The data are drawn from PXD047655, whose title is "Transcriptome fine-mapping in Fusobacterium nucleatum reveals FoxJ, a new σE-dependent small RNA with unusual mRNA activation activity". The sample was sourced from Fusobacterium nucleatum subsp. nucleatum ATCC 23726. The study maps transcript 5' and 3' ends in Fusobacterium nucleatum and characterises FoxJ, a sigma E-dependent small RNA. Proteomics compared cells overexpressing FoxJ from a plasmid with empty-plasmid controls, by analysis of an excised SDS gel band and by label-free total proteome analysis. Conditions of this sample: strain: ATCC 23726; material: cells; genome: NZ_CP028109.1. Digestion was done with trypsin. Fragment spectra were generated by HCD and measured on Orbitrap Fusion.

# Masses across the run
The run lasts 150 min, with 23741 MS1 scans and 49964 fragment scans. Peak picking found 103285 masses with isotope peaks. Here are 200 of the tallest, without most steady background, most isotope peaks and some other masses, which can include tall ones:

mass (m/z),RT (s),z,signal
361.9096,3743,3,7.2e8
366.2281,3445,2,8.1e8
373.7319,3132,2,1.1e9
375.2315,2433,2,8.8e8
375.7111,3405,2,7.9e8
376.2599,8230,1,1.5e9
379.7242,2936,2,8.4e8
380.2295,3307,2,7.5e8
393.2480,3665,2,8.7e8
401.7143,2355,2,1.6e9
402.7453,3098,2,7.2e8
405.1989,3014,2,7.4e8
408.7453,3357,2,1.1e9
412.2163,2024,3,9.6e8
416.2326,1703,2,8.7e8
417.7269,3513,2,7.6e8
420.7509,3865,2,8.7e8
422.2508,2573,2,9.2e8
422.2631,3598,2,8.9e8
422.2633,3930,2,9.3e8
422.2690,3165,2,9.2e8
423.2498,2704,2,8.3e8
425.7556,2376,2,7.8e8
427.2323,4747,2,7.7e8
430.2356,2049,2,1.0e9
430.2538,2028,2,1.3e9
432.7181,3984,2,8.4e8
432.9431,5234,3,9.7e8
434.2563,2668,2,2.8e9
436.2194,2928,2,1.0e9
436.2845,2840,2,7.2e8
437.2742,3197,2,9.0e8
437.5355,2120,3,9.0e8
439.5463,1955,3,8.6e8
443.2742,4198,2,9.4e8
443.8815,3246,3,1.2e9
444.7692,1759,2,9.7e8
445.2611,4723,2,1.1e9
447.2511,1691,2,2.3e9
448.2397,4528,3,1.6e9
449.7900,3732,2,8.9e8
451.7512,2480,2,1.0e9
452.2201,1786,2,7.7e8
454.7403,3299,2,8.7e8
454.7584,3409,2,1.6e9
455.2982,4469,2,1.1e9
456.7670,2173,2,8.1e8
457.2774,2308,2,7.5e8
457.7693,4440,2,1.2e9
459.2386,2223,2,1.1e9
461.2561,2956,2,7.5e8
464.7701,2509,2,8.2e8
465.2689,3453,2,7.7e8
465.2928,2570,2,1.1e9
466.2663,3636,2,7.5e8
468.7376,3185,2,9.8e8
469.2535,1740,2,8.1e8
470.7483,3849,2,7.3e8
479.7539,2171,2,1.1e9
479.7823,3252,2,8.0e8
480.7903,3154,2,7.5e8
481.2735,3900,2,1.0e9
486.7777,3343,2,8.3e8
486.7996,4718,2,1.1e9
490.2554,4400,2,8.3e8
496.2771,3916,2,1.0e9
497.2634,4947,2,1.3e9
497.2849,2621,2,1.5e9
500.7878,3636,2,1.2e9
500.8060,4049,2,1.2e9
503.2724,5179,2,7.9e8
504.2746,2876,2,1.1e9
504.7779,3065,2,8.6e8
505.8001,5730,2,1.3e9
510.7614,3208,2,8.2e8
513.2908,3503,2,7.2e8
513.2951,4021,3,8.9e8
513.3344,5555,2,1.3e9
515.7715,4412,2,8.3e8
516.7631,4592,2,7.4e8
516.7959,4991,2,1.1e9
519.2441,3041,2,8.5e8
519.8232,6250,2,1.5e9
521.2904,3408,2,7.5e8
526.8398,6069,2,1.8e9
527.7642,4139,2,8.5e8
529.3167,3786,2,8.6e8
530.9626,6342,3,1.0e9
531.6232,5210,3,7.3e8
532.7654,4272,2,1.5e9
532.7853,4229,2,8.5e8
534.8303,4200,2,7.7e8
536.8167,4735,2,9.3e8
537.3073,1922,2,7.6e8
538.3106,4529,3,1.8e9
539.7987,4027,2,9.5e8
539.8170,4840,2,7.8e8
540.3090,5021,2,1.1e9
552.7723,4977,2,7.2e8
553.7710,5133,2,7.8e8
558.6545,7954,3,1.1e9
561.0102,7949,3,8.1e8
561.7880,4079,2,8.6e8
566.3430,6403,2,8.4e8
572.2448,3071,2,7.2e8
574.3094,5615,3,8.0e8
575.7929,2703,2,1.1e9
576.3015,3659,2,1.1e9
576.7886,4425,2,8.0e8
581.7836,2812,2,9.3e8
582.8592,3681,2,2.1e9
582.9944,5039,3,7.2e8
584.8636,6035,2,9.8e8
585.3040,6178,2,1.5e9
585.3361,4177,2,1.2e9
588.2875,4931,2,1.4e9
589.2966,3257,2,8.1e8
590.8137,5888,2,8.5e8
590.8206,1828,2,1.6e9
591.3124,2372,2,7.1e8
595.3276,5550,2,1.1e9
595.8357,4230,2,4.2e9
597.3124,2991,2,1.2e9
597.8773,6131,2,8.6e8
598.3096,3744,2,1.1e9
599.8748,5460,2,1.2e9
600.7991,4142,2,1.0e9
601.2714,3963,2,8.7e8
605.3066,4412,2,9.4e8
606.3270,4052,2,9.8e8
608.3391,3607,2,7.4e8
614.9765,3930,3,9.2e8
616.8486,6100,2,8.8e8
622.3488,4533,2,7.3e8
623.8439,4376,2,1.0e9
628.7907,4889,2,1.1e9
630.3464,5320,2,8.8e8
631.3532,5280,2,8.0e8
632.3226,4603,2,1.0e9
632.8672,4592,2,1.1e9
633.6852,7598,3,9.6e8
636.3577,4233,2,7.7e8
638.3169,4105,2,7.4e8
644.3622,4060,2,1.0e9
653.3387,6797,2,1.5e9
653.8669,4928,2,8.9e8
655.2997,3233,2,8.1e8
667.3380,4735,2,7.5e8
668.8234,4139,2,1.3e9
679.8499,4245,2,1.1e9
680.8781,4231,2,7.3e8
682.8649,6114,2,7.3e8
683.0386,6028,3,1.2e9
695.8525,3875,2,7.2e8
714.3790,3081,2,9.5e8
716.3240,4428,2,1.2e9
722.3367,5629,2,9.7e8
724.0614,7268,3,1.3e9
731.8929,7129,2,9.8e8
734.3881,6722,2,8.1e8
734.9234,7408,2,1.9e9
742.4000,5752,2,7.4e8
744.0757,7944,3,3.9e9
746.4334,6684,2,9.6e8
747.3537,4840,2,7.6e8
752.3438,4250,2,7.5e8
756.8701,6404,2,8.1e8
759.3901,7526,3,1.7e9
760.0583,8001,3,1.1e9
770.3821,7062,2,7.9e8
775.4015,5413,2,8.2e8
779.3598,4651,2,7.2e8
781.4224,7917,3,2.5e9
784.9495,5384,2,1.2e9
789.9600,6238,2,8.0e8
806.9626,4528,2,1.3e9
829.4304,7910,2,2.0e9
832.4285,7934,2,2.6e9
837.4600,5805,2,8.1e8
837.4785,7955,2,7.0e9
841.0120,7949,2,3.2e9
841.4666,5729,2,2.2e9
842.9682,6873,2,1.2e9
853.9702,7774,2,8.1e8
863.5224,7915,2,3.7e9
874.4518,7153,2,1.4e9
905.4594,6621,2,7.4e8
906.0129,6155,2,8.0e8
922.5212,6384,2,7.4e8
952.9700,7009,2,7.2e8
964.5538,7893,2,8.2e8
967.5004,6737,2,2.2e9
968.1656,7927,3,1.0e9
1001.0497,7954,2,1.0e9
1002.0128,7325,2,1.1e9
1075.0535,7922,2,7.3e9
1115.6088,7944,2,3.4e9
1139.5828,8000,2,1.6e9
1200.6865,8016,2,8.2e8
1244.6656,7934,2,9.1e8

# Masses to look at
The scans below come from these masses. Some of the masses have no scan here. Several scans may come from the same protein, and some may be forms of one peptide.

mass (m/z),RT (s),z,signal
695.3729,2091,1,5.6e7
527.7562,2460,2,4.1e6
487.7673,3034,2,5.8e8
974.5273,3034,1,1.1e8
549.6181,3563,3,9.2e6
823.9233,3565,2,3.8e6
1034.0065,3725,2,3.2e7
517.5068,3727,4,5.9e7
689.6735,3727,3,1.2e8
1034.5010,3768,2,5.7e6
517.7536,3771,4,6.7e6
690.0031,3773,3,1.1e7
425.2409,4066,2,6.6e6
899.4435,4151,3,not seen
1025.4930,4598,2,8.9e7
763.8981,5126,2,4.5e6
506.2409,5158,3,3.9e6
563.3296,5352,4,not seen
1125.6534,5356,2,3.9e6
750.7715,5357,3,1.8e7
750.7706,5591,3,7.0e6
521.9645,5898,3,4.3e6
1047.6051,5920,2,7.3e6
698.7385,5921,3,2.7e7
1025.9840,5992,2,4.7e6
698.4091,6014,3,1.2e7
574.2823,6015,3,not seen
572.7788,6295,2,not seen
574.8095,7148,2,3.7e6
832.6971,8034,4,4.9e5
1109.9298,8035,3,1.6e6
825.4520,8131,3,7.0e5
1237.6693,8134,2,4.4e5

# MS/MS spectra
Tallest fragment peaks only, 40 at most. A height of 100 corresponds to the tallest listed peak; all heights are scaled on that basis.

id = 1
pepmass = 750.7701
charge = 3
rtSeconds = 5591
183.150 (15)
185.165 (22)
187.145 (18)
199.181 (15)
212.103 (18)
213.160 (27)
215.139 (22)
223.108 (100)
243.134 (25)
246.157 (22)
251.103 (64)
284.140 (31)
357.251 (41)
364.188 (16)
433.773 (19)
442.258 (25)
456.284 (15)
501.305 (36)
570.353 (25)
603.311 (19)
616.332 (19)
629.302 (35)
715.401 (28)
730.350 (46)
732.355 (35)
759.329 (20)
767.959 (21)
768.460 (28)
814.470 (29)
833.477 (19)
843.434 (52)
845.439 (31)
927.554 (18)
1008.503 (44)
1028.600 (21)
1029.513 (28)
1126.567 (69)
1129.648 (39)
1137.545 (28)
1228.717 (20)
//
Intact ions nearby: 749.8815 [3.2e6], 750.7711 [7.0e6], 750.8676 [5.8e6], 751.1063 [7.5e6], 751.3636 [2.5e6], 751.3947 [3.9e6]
Annotated peaks:
357.251,y(3)
442.258,b(3)
501.305,y(5)
570.353,b(4)
616.332,y(6)
715.401,y(7)
768.460,b(13)^2
814.470,y(8)
927.554,y(9)
1028.600,y(10)
1129.648,y(11)
1228.717,y(12)
Hits:
- RVWKPNLQVTTLVVN[Deamidated]GSPIK, 99%
Protein: Large ribosomal subunit protein bL28 (rpmB, Q8RDR9)

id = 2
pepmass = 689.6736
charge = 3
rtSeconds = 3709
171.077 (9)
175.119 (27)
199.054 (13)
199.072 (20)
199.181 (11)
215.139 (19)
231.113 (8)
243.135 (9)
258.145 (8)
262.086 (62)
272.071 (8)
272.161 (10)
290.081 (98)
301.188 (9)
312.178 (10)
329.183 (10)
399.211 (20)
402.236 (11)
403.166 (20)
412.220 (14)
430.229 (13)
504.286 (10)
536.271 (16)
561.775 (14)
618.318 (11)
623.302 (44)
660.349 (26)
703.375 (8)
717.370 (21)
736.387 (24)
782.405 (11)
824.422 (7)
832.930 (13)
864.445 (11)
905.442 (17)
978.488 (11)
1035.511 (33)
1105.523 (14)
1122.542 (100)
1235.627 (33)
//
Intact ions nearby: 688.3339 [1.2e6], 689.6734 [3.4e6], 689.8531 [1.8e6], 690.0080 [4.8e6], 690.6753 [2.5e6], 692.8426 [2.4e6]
Annotated peaks:
175.119,y(1)
215.139,int(IT)
243.135,int(EI)
258.145,int(ISG)
262.086,a(2)
272.071,b(2)-H2O
272.161,int(ITG)
290.081,b(2)
312.178,y(2)
329.183,int(QIS)
399.211,y(3)
403.166,b(3)
536.271,y(4)
561.775,y(10)^2
618.318,y(11)^2
623.302,y(5)
703.375,y(13)^2
736.387,y(6)
782.405,y(15)^2
824.422,y(16)-NH3^2
832.930,y(16)^2
864.445,y(7)
978.488,y(8)
1035.511,y(9)
1105.523,y(10)-NH3
1122.542,y(10)
1235.627,y(11)
Hits:
- C[Carbamidomethyl]EITGTGLISGNQISHSHR, 99%
Protein: Large ribosomal subunit protein bL28 (rpmB, Q8RDR9)

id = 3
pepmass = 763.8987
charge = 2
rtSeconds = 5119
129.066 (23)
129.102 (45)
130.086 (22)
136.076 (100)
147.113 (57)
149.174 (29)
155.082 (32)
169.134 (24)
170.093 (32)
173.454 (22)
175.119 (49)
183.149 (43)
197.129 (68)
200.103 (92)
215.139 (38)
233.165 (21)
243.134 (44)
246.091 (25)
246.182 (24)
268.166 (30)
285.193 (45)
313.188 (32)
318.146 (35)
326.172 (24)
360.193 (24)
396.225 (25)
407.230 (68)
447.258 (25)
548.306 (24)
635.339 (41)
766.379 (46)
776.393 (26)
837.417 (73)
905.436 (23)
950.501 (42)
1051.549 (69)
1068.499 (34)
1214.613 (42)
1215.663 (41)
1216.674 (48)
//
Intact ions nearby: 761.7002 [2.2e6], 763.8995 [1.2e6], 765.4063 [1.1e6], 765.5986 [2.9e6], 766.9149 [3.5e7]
Annotated peaks:
129.066,b(2)
129.102,y(1)-H2O
130.086,y(1)-NH3
136.076,imm Y
147.113,y(1)
197.129,int(TI-H2O)
200.103,b(3)
215.139,int(TI)
246.182,y(2)
285.193,a(4)
313.188,b(4)
447.258,y(4)
548.306,y(5)
635.339,y(6)
766.379,y(7)
837.417,y(8)
950.501,y(9)
1051.549,y(10)
1214.613,y(11)
Hits:
- AGALYTIAMSTNSVK, 99%
Protein: Uncharacterized protein (HMPREF0397_1326, D5RDP1)

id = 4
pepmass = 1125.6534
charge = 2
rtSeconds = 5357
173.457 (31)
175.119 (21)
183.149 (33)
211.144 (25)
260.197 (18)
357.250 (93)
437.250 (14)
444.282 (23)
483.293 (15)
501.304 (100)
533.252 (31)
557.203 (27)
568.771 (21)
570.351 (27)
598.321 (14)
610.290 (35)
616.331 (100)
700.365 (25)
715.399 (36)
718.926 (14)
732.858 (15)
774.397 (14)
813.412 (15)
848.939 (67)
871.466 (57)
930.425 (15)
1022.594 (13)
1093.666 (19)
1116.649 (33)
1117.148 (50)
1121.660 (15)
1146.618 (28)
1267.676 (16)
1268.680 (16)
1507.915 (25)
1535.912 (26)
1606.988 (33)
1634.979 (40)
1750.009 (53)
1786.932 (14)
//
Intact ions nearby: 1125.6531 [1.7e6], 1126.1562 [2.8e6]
Same neutral mass as scan 1, in a different charge state, but 4 min earlier. The peaks in common include scan 1's b(4), y(3), y(5), y(6) and y(7).
Annotated peaks:
183.149,int(PI-CO)
211.144,int(PI)
260.197,y(2)
357.250,y(3)
444.282,y(4)
483.293,y(5)-H2O
501.304,y(5)
570.351,b(4)
598.321,y(6)-H2O
616.331,y(6)
715.399,y(7)
718.926,b(12)^2
1022.594,b(8)
1093.666,a(9)
1116.649,p-H2O^2
1117.148,p-NH3^2
1121.660,b(9)
1507.915,a(13)
1535.912,b(13)
1606.988,a(14)
1634.979,b(14)
1750.009,b(15)
Hits:
- RVWKPNLQVTTLVVN[Deamidated]GSPIK, 99%
Protein: Large ribosomal subunit protein bL28 (rpmB, Q8RDR9)

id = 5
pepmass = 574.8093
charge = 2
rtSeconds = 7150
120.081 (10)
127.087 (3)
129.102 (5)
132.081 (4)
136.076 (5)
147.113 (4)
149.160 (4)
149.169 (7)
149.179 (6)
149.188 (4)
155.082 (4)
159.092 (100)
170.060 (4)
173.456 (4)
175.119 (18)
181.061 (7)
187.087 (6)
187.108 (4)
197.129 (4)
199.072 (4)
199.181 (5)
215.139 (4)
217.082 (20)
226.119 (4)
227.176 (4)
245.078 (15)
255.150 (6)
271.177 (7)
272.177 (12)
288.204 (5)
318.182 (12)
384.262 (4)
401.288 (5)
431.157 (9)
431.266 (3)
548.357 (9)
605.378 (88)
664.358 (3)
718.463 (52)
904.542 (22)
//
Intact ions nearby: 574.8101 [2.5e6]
Annotated peaks:
120.081,imm F
159.092,imm W
175.119,y(1)
199.181,int(IL-CO)
217.082,a(2)
227.176,int(IL)
245.078,b(2)
271.177,y(2)-NH3
288.204,y(2)
318.182,int(IGF)
384.262,y(3)-NH3
401.288,y(3)
431.157,b(3)
431.266,int(IGFI)
548.357,y(4)
605.378,y(5)
718.463,y(6)
904.542,y(7)
Hits:
- DEWIGFILR, 99%
Protein: Uncharacterized protein (HMPREF0397_1326, D5RDP1)

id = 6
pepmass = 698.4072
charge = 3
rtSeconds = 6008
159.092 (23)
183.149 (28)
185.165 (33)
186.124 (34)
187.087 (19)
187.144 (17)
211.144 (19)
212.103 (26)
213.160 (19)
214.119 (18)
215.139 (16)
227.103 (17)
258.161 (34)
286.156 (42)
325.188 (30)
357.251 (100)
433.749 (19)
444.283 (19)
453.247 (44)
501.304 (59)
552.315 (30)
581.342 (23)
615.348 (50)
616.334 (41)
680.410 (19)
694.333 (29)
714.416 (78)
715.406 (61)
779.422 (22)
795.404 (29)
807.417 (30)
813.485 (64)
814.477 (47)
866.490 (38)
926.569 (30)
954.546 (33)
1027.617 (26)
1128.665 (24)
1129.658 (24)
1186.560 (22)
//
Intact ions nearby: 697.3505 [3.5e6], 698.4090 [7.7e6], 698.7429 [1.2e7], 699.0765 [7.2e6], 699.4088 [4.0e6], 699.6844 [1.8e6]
Relative to scan 4, this peptide measures about 157.09 Da lighter. The peaks in common include scan 4's y(3), y(4) and y(5).
Annotated peaks:
159.092,imm W
183.149,int(PI-CO)
185.165,int(LV-CO)
186.124,int(VN-CO)
187.144,int(TL-CO)
211.144,int(PI)
212.103,int(PN)
213.160,int(LV)
214.119,int(VN)
215.139,int(TL)
258.161,a(2)
286.156,b(2)
325.188,int(PNL)
357.251,y(3)
433.749,b(7)^2
444.283,y(4)
453.247,int(PNLQ)
501.304,y(5)
552.315,int(PNLQV)
615.348,y(6)
714.416,y(7)
813.485,y(8)
866.490,b(7)
926.569,y(9)
1027.617,y(10)
1128.665,y(11)
Hits:
- VWKPNLQVTTLVVNGSPIK, 99%
Protein: Large ribosomal subunit protein bL28 (rpmB, Q8RDR9)

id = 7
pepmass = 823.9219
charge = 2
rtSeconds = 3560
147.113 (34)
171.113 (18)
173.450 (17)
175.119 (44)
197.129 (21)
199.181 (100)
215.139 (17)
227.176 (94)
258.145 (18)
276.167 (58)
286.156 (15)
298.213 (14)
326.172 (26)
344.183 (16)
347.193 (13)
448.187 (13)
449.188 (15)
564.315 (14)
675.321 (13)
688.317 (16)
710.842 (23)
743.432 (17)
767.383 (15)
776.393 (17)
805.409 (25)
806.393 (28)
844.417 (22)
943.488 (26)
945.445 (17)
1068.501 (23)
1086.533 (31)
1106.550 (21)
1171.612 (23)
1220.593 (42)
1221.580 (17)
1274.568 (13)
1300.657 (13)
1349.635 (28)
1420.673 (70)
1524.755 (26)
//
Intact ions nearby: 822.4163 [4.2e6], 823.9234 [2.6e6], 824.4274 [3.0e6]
Annotated peaks:
147.113,y(1)
199.181,a(2)
227.176,b(2)
258.145,y(2)-H2O
298.213,b(3)
347.193,y(3)
675.321,y(11)^2
688.317,y(6)
710.842,y(12)^2
767.383,y(13)^2
844.417,y(7)
943.488,y(8)
1106.550,y(9)
1171.612,b(10)
1220.593,y(10)
1300.657,b(11)
1349.635,y(11)
1420.673,y(12)
Hits:
- ILAENYVRPDEAEK, 99%
Protein: Uncharacterized protein (HMPREF0397_1326, D5RDP1)

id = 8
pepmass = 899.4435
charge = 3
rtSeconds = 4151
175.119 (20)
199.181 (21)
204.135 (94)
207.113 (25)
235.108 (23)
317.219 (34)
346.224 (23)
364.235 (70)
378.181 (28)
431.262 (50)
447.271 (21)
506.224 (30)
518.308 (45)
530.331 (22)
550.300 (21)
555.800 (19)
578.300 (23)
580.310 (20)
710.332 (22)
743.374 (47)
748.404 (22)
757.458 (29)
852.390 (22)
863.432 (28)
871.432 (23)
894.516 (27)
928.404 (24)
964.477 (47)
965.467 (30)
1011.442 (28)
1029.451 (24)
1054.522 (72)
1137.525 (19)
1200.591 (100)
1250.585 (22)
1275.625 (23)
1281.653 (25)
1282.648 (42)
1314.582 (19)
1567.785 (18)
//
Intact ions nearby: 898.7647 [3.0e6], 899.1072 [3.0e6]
Annotated peaks: no assignments
Hits: unknown
Several fragments fit a peptide of similar m/z: LIHGEC[Carbamidomethyl]M[Oxidation]ATVGEVGNSEHNLVNIGK (3+, m/z 898.78): y(2) 204.135, y(3) 317.219, b(3) 364.235, y(4) 431.262, y(5) 530.331, b(5) 550.300, b(6) 710.332, y(7) 757.458, y(8) 894.516, b(8) 928.404, b(9) 1029.451, y(12) 1281.653, b(12) 1314.582

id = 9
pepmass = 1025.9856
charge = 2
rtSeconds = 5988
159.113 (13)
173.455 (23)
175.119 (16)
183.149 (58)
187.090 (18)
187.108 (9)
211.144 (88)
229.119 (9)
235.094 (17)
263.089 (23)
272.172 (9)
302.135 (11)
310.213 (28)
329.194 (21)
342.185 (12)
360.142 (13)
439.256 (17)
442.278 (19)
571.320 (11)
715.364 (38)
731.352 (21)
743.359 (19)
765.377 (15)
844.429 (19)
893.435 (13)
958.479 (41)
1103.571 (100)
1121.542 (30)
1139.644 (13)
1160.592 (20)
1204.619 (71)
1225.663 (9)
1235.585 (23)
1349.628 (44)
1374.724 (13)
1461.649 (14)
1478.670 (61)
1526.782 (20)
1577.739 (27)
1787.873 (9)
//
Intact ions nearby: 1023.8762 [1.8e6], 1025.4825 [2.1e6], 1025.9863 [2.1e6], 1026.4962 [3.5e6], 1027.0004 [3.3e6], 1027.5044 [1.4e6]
Annotated peaks:
175.119,y(1)
183.149,int(PL-CO)
211.144,int(PL)
229.119,int(VE)
235.094,a(2)
263.089,b(2)
272.172,y(2)
310.213,int(PLV)
329.194,y(3)
342.185,int(MPL)
360.142,b(3)
439.256,int(PLVE)
442.278,y(4)
571.320,y(5)
731.352,y(6)
844.429,y(7)
958.479,y(8)
1121.542,y(9)
1235.585,y(10)
1349.628,y(11)
1478.670,y(12)
1577.739,y(13)
1787.873,y(15)
Hits:
- MMPLVENNYNLC[Carbamidomethyl]ELGPR selected as M+1, 99%
Protein: Uncharacterized protein (HMPREF0397_1326, D5RDP1)

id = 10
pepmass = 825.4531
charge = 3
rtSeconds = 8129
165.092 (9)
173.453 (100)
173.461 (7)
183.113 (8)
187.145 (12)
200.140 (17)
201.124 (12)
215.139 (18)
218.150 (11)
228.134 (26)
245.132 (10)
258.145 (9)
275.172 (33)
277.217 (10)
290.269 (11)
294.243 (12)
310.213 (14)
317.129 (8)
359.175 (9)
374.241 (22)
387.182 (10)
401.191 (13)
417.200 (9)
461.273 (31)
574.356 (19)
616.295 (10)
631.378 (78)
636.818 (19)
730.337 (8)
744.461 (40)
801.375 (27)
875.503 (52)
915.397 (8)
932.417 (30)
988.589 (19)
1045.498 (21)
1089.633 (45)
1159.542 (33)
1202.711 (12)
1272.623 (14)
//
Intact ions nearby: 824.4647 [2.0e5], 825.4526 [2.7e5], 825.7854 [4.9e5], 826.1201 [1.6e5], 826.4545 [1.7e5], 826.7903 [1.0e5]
Annotated peaks:
183.113,b(2)-H2O
187.145,int(IT-CO)
200.140,y(2)-H2O
201.124,b(2)
215.139,int(IT)
218.150,y(2)
228.134,int(IN)
245.132,int(MI)
258.145,y(3)-NH3
275.172,y(3)
317.129,int(NAM)
359.175,int(MIN)
374.241,y(4)
417.200,b(4)
461.273,y(5)
574.356,y(6)
616.295,b(6)
631.378,y(7)
730.337,b(7)
744.461,y(8)
801.375,b(8)
875.503,y(9)
915.397,b(9)-NH3
932.417,b(9)
988.589,y(10)
1045.498,b(10)
1089.633,y(11)
1159.542,b(11)
1202.711,y(12)
1272.623,b(12)
Hits:
- LSDTAQNAMINIITIMLGLSVGAK, 99%
Protein: Glutaconyl-CoA decarboxylase subunit beta (gcdB, D5RC26)

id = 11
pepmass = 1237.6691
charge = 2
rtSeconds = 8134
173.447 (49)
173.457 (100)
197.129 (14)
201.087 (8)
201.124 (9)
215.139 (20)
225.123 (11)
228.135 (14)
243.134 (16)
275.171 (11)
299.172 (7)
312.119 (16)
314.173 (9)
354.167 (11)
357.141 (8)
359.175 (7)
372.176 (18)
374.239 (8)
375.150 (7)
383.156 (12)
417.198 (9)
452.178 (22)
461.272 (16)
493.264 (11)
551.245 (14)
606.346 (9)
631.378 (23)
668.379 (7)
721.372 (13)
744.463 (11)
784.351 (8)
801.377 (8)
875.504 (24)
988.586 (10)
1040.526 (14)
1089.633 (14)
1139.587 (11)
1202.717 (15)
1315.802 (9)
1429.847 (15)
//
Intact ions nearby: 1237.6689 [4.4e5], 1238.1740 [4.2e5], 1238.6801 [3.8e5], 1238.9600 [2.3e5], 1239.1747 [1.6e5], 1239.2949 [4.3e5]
The same neutral mass as scan 10, at another charge and at about the same time. Shared peaks include scan 10's y(4), y(5), y(7), y(8), y(9), y(10), y(11) and y(12).
Annotated peaks:
201.124,b(2)
228.135,int(VGA)
275.171,y(3)
359.175,int(MIN)
374.239,y(4)
375.150,int(SDTA)
417.198,b(4)
461.272,y(5)
631.378,y(7)
744.463,y(8)
784.351,b(8)-NH3
801.377,b(8)
875.504,y(9)
988.586,y(10)
1089.633,y(11)
1202.717,y(12)
1315.802,y(13)
1429.847,y(14)
Hits:
- LSDTAQNAMINIITIMLGLSVGAK, 99%
Protein: Glutaconyl-CoA decarboxylase subunit beta (gcdB, D5RC26)

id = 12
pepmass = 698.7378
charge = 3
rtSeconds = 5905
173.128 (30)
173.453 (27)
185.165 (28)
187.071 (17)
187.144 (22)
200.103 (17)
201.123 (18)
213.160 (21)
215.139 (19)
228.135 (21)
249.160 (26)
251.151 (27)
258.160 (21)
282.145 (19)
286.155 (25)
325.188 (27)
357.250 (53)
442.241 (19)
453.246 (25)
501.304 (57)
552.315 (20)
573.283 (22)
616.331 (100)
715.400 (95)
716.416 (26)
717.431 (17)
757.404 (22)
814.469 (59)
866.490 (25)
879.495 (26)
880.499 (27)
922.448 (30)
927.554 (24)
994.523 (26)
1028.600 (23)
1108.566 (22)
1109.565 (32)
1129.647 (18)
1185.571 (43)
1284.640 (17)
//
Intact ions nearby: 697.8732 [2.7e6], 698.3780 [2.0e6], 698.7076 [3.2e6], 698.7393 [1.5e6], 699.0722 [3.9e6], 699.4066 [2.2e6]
Relative to scan 6, the neutral mass is about 0.99 Da heavier. Recurring here: that scan's b(2), b(7), y(3) and y(5). Shifted by that mass: that scan's y(6) to 616.331, y(7) to 715.400, y(8) to 814.469, y(9) to 927.554, y(10) to 1028.600.
Annotated peaks:
173.128,int(VT-CO)
185.165,int(LV-CO)
187.144,int(TL-CO)
201.123,int(VT)
213.160,int(LV)
215.139,int(TL)
228.135,int(NL)
258.160,a(2)
286.155,b(2)
325.188,int(PNL)
357.250,y(3)
453.246,int(PNLQ)
501.304,y(5)
552.315,int(PNLQV)
616.331,y(6)
715.400,y(7)
814.469,y(8)
866.490,b(7)
927.554,y(9)
1028.600,y(10)
1129.647,y(11)
Hits:
- VWKPNLQVTTLVVN[Deamidated]GSPIK, 99%
Protein: Large ribosomal subunit protein bL28 (rpmB, Q8RDR9)

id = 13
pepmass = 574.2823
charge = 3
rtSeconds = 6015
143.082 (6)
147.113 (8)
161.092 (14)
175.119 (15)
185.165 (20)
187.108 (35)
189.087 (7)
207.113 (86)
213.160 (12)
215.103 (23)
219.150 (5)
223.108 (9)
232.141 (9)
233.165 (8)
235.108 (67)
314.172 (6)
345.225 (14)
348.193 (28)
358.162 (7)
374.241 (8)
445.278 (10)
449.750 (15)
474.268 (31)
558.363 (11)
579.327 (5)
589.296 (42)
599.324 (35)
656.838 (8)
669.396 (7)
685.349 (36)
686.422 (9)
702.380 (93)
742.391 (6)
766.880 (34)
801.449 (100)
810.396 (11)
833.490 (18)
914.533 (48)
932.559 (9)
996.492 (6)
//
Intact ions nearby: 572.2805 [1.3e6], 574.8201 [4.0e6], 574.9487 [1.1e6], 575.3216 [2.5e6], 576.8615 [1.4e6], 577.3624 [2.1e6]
Annotated peaks:
161.092,a(2)
175.119,y(1)
189.087,b(2)
232.141,y(2)
345.225,y(3)
449.750,y(7)^2
579.327,y(5)
599.324,y(10)^2
656.838,y(11)^2
685.349,y(12)^2
742.391,y(6)
766.880,y(13)^2
810.396,y(14)^2
996.492,y(8)-NH3
Hits:
- TSYGDALDRYFSLGR, 99%
Protein: Uncharacterized protein (HMPREF0397_1326, D5RDP1)
Likely interfering peptide: SFIVLDEIGR (2+, m/z 574.82): b(2) 235.108, b(3) 348.193, y(4) 474.268, y(5) 589.296, y(6) 702.380, y(7) 801.449, y(8) 914.533

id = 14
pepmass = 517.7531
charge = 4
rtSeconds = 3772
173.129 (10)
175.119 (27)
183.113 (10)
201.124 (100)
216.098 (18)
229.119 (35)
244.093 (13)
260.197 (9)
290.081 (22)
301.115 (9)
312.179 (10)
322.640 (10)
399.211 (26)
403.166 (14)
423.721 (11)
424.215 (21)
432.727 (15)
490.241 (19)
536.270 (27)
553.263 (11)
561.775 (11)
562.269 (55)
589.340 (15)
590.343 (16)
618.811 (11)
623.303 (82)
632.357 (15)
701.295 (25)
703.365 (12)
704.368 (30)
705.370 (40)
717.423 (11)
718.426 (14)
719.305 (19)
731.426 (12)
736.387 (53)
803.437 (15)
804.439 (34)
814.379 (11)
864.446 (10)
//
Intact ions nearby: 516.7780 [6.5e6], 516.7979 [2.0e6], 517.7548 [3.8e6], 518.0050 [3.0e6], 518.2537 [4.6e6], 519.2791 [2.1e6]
Against scan 2, the neutral mass is about 0.98 Da heavier. Recurring here: scan 2's b(3), y(1), y(2), y(3), y(4), y(5), y(6) and y(7). Shifted by that mass, divided by the ion's charge: that scan's y(10)^2 to 562.269, y(11)^2 to 618.811.
Annotated peaks:
173.129,int(IS-CO)
175.119,y(1)
183.113,int(IS-H2O)
201.124,int(IS)
216.098,int(GTG)
244.093,int(N[Deamidated]Q)
290.081,b(2)
301.115,int(GN[Deamidated]Q)
312.179,y(2)
399.211,y(3)
403.166,b(3)
423.721,y(7)-H2O^2
424.215,y(7)-NH3^2
432.727,y(7)^2
490.241,y(8)^2
536.270,y(4)
553.263,y(10)-H2O^2
562.269,y(10)^2
618.811,y(11)^2
623.303,y(5)
701.295,b(7)-H2O
719.305,b(7)
736.387,y(6)
814.379,b(8)-H2O
864.446,y(7)
Hits:
- C[Carbamidomethyl]EITGTGLISGN[Deamidated]QISHSHR, 98%
Protein: Large ribosomal subunit protein bL28 (rpmB, Q8RDR9)

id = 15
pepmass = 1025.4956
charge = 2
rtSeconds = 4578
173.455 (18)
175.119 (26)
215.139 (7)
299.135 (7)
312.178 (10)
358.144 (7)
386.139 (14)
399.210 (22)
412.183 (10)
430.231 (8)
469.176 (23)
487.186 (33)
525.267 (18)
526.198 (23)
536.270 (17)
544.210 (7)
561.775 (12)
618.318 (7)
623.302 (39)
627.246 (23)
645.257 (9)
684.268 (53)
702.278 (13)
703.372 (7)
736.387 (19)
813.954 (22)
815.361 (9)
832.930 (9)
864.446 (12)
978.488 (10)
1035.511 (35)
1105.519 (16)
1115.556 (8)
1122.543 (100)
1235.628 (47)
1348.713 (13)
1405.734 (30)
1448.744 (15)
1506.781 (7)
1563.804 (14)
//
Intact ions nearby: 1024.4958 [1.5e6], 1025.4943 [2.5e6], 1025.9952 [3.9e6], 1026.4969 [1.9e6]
Compared with scan 2, this peptide measures about 17.02 Da lighter. Shared peaks include scan 2's y(8), y(9), y(10), y(10)^2, y(11), y(11)^2, y(13)^2 and y(16)^2. Moved by the same mass: scan 2's b(3) to 386.139.
Annotated peaks:
175.119,y(1)
215.139,int(IT)
312.178,y(2)
358.144,a(3)
386.139,b(3)
399.210,y(3)
469.176,b(4)-H2O
487.186,b(4)
526.198,b(5)-H2O
536.270,y(4)
544.210,b(5)
561.775,y(10)^2
618.318,y(11)^2
623.302,y(5)
627.246,b(6)-H2O
645.257,b(6)
684.268,b(7)-H2O
702.278,b(7)
703.372,y(13)^2
736.387,y(6)
815.361,b(8)
832.930,y(16)^2
864.446,y(7)
978.488,y(8)
1035.511,y(9)
1105.519,y(10)-NH3
1122.543,y(10)
1235.628,y(11)
1348.713,y(12)
1405.734,y(13)
1506.781,y(14)
1563.804,y(15)
Hits:
- C[Pyro-carbamidomethyl]EITGTGLISGNQISHSHR, 70%
Protein: Large ribosomal subunit protein bL28 (rpmB, Q8RDR9), if the peptide is right

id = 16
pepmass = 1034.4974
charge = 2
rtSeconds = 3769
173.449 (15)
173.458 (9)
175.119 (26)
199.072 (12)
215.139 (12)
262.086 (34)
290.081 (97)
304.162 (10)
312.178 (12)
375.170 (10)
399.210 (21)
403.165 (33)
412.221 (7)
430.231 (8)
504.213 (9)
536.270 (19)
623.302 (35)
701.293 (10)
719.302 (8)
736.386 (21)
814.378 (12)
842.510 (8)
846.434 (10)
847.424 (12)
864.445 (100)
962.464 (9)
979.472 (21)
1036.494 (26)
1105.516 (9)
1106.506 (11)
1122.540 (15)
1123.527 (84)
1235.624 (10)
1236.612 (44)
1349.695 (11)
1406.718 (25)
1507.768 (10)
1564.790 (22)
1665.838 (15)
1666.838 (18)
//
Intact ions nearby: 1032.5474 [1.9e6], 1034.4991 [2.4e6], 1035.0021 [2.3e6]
The same neutral mass as scan 14, in a different charge state and at about the same time. Recurring here: that scan's b(7), y(1), y(2), y(3), y(4), y(5), y(6) and y(7).
Annotated peaks:
175.119,y(1)
215.139,int(IT)
262.086,a(2)
290.081,b(2)
312.178,y(2)
375.170,a(3)
399.210,y(3)
403.165,b(3)
504.213,b(4)
536.270,y(4)
623.302,y(5)
701.293,b(7)-H2O
719.302,b(7)
736.386,y(6)
814.378,b(8)-H2O
846.434,y(7)-H2O
847.424,y(7)-NH3
864.445,y(7)
979.472,y(8)
1036.494,y(9)
1105.516,y(10)-H2O
1106.506,y(10)-NH3
1123.527,y(10)
1236.612,y(11)
1349.695,y(12)
1406.718,y(13)
1507.768,y(14)
1564.790,y(15)
1665.838,y(16)
1666.838,y(16) 13C
Hits:
- C[Carbamidomethyl]EITGTGLISGN[Deamidated]QISHSHR, 99%
Protein: Large ribosomal subunit protein bL28 (rpmB, Q8RDR9)

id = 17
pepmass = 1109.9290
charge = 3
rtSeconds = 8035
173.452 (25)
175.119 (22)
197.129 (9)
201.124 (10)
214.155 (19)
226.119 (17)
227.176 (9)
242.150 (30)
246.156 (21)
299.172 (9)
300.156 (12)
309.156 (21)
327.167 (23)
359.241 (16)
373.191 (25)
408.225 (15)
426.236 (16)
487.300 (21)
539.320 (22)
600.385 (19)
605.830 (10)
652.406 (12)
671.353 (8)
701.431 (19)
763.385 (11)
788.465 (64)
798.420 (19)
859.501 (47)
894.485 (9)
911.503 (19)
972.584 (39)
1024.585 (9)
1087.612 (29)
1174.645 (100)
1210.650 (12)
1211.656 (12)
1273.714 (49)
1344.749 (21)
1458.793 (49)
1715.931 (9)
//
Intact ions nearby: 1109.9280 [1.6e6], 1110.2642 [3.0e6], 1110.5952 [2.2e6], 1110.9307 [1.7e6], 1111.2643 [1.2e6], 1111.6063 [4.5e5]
Annotated peaks:
175.119,y(1)
201.124,int(TV)
214.155,a(2)
226.119,int(PQ)
227.176,int(IL)
242.150,b(2)
246.156,y(2)
299.172,int(INA)
300.156,int(LGE)
309.156,int(PQT-H2O)
327.167,int(PQT)
359.241,y(3)
373.191,b(3)
426.236,int(PQTV)
487.300,y(4)
539.320,int(PQTVI)
600.385,y(5)
652.406,int(PQTVIL)
701.431,y(6)
788.465,y(7)
798.420,b(7)
859.501,y(8)
911.503,b(8)
972.584,y(9)
1024.585,b(9)
1087.612,y(10)
1174.645,y(11)
1210.650,b(11)
1211.656,b(11) 13C
1273.714,y(12)
1344.749,y(13)
1458.793,y(14)
1715.931,y(17)
Hits:
- QLMPQTVILGEMALSGSINAVSDLASTLQIAR, 99%
Protein: Uncharacterized protein (HMPREF0397_1326, D5RDP1)

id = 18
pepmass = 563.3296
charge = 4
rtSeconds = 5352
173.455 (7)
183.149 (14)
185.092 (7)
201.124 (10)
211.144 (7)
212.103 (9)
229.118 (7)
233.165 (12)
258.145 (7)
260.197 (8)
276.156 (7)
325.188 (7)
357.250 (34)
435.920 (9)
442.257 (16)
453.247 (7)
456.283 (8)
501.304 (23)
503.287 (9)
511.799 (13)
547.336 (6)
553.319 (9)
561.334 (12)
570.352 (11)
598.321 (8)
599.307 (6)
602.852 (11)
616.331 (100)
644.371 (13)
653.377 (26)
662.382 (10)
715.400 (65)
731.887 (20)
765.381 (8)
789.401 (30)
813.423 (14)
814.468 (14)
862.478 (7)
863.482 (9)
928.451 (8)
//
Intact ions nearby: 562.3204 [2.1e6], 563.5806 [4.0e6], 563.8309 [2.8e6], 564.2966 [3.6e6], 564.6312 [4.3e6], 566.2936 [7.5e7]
The same neutral mass as scan 1, in a different charge state, but 4 min earlier. The peaks in common include that scan's b(3), b(4), y(3), y(5), y(6), y(7) and y(8).
Annotated peaks:
183.149,int(PI-CO)
185.092,int(SP)
201.124,int(VT)
211.144,int(PI)
212.103,int(PN)
260.197,y(2)
325.188,int(PNL)
357.250,y(3)
442.257,b(3)
453.247,int(PNLQ)
501.304,y(5)
503.287,b(8)-NH3^2
511.799,b(8)^2
561.334,b(9)^2
570.352,b(4)
598.321,y(6)-H2O
599.307,y(6)-NH3
602.852,b(10)-H2O^2
616.331,y(6)
653.377,b(11)-H2O^2
662.382,b(11)^2
715.400,y(7)
814.468,y(8)
Hits:
- RVWKPNLQVTTLVVN[Deamidated]GSPIK, 99%
Protein: Large ribosomal subunit protein bL28 (rpmB, Q8RDR9)

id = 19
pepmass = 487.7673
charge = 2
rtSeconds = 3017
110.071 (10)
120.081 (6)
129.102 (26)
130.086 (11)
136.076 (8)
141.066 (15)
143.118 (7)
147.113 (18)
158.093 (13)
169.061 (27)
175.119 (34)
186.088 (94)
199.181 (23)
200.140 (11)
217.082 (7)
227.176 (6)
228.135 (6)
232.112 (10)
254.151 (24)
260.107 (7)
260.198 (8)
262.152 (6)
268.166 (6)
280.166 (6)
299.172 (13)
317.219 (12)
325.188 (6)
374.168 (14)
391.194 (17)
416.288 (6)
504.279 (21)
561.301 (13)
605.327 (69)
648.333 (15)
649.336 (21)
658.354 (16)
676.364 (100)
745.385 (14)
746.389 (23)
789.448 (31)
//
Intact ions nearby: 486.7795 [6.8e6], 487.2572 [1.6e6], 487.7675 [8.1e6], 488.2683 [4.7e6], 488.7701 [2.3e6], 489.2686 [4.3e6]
Annotated peaks:
158.093,a(2)
169.061,b(2)-NH3
175.119,y(1)
186.088,b(2)
200.140,int(NI-CO)
217.082,int(SE)
228.135,int(NI)
299.172,b(3)
374.168,y(3)-NH3
391.194,y(3)
504.279,y(4)
605.327,y(5)
658.354,y(6)-H2O
676.364,y(6)
789.448,y(7)
Hits:
- ANIATLSER, 99%
Protein: Large ribosomal subunit protein bL28 (rpmB, Q8RDR9)

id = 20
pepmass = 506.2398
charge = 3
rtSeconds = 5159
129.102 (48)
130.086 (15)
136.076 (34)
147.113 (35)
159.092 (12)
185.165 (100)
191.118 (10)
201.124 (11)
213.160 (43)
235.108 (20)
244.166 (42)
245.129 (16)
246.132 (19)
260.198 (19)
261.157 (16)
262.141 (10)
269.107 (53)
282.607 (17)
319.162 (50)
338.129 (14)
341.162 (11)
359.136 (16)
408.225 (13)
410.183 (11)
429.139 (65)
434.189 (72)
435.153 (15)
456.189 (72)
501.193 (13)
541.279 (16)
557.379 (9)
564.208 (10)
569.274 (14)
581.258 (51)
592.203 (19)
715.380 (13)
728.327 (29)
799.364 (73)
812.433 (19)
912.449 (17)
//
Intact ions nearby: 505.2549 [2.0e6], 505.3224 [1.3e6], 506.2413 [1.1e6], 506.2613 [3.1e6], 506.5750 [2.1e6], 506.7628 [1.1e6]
Annotated peaks:
129.102,y(1)-H2O
130.086,y(1)-NH3
136.076,imm Y
147.113,y(1)
159.092,imm W
244.166,y(2)
269.107,b(2)
341.162,int(PGW)
359.136,int(GWD)
429.139,b(3)
456.189,int(PGWD)
564.208,a(4)
569.274,int(PGWDI)
592.203,b(4)
715.380,y(6)
812.433,y(7)
Hits:
- MHC[Carbamidomethyl]YIPGWDIPK, 99%
Protein: Uncharacterized protein (HMPREF0397_1326, D5RDP1)

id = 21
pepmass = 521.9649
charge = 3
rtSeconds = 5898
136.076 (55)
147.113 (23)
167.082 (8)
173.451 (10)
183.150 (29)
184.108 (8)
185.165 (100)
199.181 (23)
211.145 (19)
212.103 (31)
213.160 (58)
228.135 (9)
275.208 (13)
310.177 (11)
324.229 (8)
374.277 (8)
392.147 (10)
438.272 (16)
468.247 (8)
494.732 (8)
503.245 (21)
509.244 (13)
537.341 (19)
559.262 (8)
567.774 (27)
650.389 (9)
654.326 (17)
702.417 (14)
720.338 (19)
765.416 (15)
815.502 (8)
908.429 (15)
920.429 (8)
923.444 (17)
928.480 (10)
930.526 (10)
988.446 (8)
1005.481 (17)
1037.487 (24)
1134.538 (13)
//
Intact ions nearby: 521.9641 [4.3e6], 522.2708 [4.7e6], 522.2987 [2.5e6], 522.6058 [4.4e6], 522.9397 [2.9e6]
Annotated peaks:
136.076,imm Y
147.113,y(1)
275.208,y(2)
324.229,int(PIL)
374.277,y(3)
392.147,int(DFE)
438.272,int(PILN)
537.341,b(5)
650.389,y(5)
765.416,y(6)
928.480,y(7)
Hits:
- VPILNVYDFEVKK, 98%
Protein: Antibiotic biosynthesis monooxygenase (HMPREF0397_0842, D5RCA7)

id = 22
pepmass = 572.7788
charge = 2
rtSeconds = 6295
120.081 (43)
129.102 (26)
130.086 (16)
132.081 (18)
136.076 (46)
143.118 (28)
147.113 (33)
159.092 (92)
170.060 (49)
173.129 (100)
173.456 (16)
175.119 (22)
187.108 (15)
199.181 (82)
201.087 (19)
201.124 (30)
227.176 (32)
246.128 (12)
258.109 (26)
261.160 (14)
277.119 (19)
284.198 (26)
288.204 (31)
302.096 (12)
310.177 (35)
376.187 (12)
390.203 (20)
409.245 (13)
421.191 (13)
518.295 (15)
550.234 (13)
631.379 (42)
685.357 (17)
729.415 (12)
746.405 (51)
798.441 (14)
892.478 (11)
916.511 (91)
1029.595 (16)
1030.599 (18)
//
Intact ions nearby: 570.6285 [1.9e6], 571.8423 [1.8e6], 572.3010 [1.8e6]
Annotated peaks:
120.081,imm F
129.102,y(1)-H2O
130.086,y(1)-NH3
136.076,imm Y
147.113,y(1)
159.092,imm W
310.177,y(2)
376.187,int(FEV)
390.203,int(LFE)
409.245,y(3)
421.191,int(C[Carbamidomethyl]LF)
550.234,int(C[Carbamidomethyl]LFE)
685.357,y(5)
798.441,y(6)
Hits:
- WC[Carbamidomethyl]LFEVYK, 99%
Protein: Antibiotic biosynthesis monooxygenase (HMPREF0397_0842, D5RCA7)
Likely interfering peptide: ILGIDITELR (2+, m/z 571.84): y(1) 175.119, b(2) 227.176, b(3) 284.198, y(2) 288.204, y(4) 518.295, y(5) 631.379, y(6) 746.405, y(8) 916.511, y(9) 1029.595

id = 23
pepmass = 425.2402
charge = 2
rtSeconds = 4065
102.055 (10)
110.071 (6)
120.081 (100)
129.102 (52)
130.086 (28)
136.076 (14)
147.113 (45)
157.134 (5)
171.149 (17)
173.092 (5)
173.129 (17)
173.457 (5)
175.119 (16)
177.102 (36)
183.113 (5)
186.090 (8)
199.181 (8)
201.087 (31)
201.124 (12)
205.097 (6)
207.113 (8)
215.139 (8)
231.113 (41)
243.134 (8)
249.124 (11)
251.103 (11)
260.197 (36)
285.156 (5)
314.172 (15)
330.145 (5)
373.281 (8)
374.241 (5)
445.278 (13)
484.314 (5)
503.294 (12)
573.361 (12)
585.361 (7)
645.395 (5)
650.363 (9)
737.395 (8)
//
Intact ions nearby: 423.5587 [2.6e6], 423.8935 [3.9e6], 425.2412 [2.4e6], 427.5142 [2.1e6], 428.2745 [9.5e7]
Annotated peaks:
102.055,a(1)
120.081,imm F
129.102,y(1)-H2O
130.086,y(1)-NH3
147.113,y(1)
249.124,a(2)
260.197,y(2)
314.172,int(AEI)
330.145,b(3)-H2O
373.281,y(3)
484.314,y(4)-H2O
573.361,y(5)
Hits:
- EFAEIIK, 95%
Protein: Antibiotic biosynthesis monooxygenase (HMPREF0397_0842, D5RCA7)

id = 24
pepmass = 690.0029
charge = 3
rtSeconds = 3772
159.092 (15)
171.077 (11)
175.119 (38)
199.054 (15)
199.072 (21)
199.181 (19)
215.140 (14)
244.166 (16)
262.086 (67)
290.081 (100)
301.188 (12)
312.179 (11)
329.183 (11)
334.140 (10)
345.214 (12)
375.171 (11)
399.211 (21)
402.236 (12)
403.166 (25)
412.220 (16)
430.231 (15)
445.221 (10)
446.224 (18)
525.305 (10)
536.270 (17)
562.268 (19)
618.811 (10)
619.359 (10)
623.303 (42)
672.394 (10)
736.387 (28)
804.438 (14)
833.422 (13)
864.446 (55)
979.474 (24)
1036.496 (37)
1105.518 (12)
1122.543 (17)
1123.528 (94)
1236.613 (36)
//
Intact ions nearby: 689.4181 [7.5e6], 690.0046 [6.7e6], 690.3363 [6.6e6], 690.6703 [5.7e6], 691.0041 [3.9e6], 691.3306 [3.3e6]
The same neutral mass as scan 14, at another charge and at about the same time. The peaks in common include that scan's y(2), y(3), y(4), y(5), y(6), y(7), y(10)^2 and y(11)^2.
Annotated peaks:
175.119,y(1)
215.140,int(IT)
262.086,a(2)
290.081,b(2)
312.179,y(2)
329.183,int(QIS)
375.171,a(3)
399.211,y(3)
403.166,b(3)
536.270,y(4)
562.268,y(10)^2
618.811,y(11)^2
623.303,y(5)
736.387,y(6)
833.422,y(16)^2
864.446,y(7)
979.474,y(8)
1036.496,y(9)
1105.518,y(10)-H2O
1123.528,y(10)
1236.613,y(11)
Hits:
- C[Carbamidomethyl]EITGTGLISGN[Deamidated]QISHSHR, 98%
Protein: Large ribosomal subunit protein bL28 (rpmB, Q8RDR9)

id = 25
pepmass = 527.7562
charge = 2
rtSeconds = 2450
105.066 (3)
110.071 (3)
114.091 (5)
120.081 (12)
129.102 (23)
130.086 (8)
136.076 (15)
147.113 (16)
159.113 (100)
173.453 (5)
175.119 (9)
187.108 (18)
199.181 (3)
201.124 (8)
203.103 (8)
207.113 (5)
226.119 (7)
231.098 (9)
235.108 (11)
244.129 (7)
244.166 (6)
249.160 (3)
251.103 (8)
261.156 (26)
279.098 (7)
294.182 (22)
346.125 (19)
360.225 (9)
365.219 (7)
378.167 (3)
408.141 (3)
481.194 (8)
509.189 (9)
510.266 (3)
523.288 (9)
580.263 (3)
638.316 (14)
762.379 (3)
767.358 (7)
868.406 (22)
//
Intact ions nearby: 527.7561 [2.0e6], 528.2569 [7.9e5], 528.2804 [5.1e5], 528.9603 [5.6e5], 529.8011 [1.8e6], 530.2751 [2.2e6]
Annotated peaks:
129.102,y(1)-H2O
130.086,y(1)-NH3
136.076,imm Y
147.113,y(1)
159.113,a(2)
187.108,b(2)
201.124,int(VT)
203.103,int(TE-CO)
231.098,int(TE)
244.129,y(2)-NH3
251.103,int(DY-CO)
261.156,y(2)
279.098,int(DY)
346.125,int(TED)
360.225,y(3)
378.167,int(DYV)
408.141,int(EDY)
509.189,int(TEDY)
523.288,y(4)
638.316,y(5)
767.358,y(6)
868.406,y(7)
Hits:
- SVTEDYVNK, 99%
Protein: Antibiotic biosynthesis monooxygenase (HMPREF0397_0842, D5RCA7)

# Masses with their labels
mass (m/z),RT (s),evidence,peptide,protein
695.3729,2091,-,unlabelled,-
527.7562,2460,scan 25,SVTEDYVNK,Antibiotic biosynthesis monooxygenase (D5RCA7)
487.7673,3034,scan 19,ANIATLSER,rpmB
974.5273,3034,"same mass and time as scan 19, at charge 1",ANIATLSER,rpmB
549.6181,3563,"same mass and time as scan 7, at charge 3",ILAENYVRPDEAEK,Uncharacterized protein (D5RDP1)
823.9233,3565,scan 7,ILAENYVRPDEAEK,Uncharacterized protein (D5RDP1)
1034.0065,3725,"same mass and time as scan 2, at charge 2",C[Carbamidomethyl]EITGTGLISGNQISHSHR,rpmB
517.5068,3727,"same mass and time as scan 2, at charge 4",C[Carbamidomethyl]EITGTGLISGNQISHSHR,rpmB
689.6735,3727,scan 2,C[Carbamidomethyl]EITGTGLISGNQISHSHR,rpmB
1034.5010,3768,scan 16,C[Carbamidomethyl]EITGTGLISGN[Deamidated]QISHSHR,rpmB
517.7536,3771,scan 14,C[Carbamidomethyl]EITGTGLISGN[Deamidated]QISHSHR,rpmB
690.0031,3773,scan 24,C[Carbamidomethyl]EITGTGLISGN[Deamidated]QISHSHR,rpmB
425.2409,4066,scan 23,EFAEIIK,Antibiotic biosynthesis monooxygenase (D5RCA7)
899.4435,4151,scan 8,unlabelled,-
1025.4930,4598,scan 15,C[Pyro-carbamidomethyl]EITGTGLISGNQISHSHR (uncertain),"rpmB, if the peptide is right"
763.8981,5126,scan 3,AGALYTIAMSTNSVK,Uncharacterized protein (D5RDP1)
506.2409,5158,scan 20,MHC[Carbamidomethyl]YIPGWDIPK,Uncharacterized protein (D5RDP1)
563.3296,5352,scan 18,RVWKPNLQVTTLVVN[Deamidated]GSPIK,rpmB
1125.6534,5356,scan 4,RVWKPNLQVTTLVVN[Deamidated]GSPIK,rpmB
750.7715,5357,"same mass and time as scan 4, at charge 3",RVWKPNLQVTTLVVN[Deamidated]GSPIK,rpmB
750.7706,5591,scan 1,RVWKPNLQVTTLVVN[Deamidated]GSPIK,rpmB
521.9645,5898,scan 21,VPILNVYDFEVKK,Antibiotic biosynthesis monooxygenase (D5RCA7)
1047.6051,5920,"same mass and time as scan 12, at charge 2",VWKPNLQVTTLVVN[Deamidated]GSPIK,rpmB
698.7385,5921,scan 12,VWKPNLQVTTLVVN[Deamidated]GSPIK,rpmB
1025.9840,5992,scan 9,MMPLVENNYNLC[Carbamidomethyl]ELGPR selected as M+1,Uncharacterized protein (D5RDP1)
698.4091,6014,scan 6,VWKPNLQVTTLVVNGSPIK,rpmB
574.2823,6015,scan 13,TSYGDALDRYFSLGR,Uncharacterized protein (D5RDP1)
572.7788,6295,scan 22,WC[Carbamidomethyl]LFEVYK,Antibiotic biosynthesis monooxygenase (D5RCA7)
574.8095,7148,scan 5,DEWIGFILR,Uncharacterized protein (D5RDP1)
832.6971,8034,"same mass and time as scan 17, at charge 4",QLMPQTVILGEMALSGSINAVSDLASTLQIAR,Uncharacterized protein (D5RDP1)
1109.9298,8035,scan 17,QLMPQTVILGEMALSGSINAVSDLASTLQIAR,Uncharacterized protein (D5RDP1)
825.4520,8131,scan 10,LSDTAQNAMINIITIMLGLSVGAK,gcdB
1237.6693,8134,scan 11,LSDTAQNAMINIITIMLGLSVGAK,gcdB

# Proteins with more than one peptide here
- Scans 1, 2, 4, 6, 12, 14, 16, 18, 19 and 24: 4 peptides of Large ribosomal subunit protein bL28 (rpmB, Q8RDR9). These scans cover residues 4-22, 26-45 and 70-78 of its 85 residues. Scan 15 may belong here too.
- Scans 3, 5, 7, 9, 13, 17 and 20: 7 peptides of Uncharacterized protein (HMPREF0397_1326, D5RDP1). These scans cover residues 61-74, 180-188, 209-225, 349-360, 387-401, 495-509 and 593-624 of its 671 residues.
- Scans 21, 22, 23 and 25: 4 peptides of Antibiotic biosynthesis monooxygenase (HMPREF0397_0842, D5RCA7). These scans cover residues 20-32, 40-48, 144-150 and 177-184 of its 234 residues.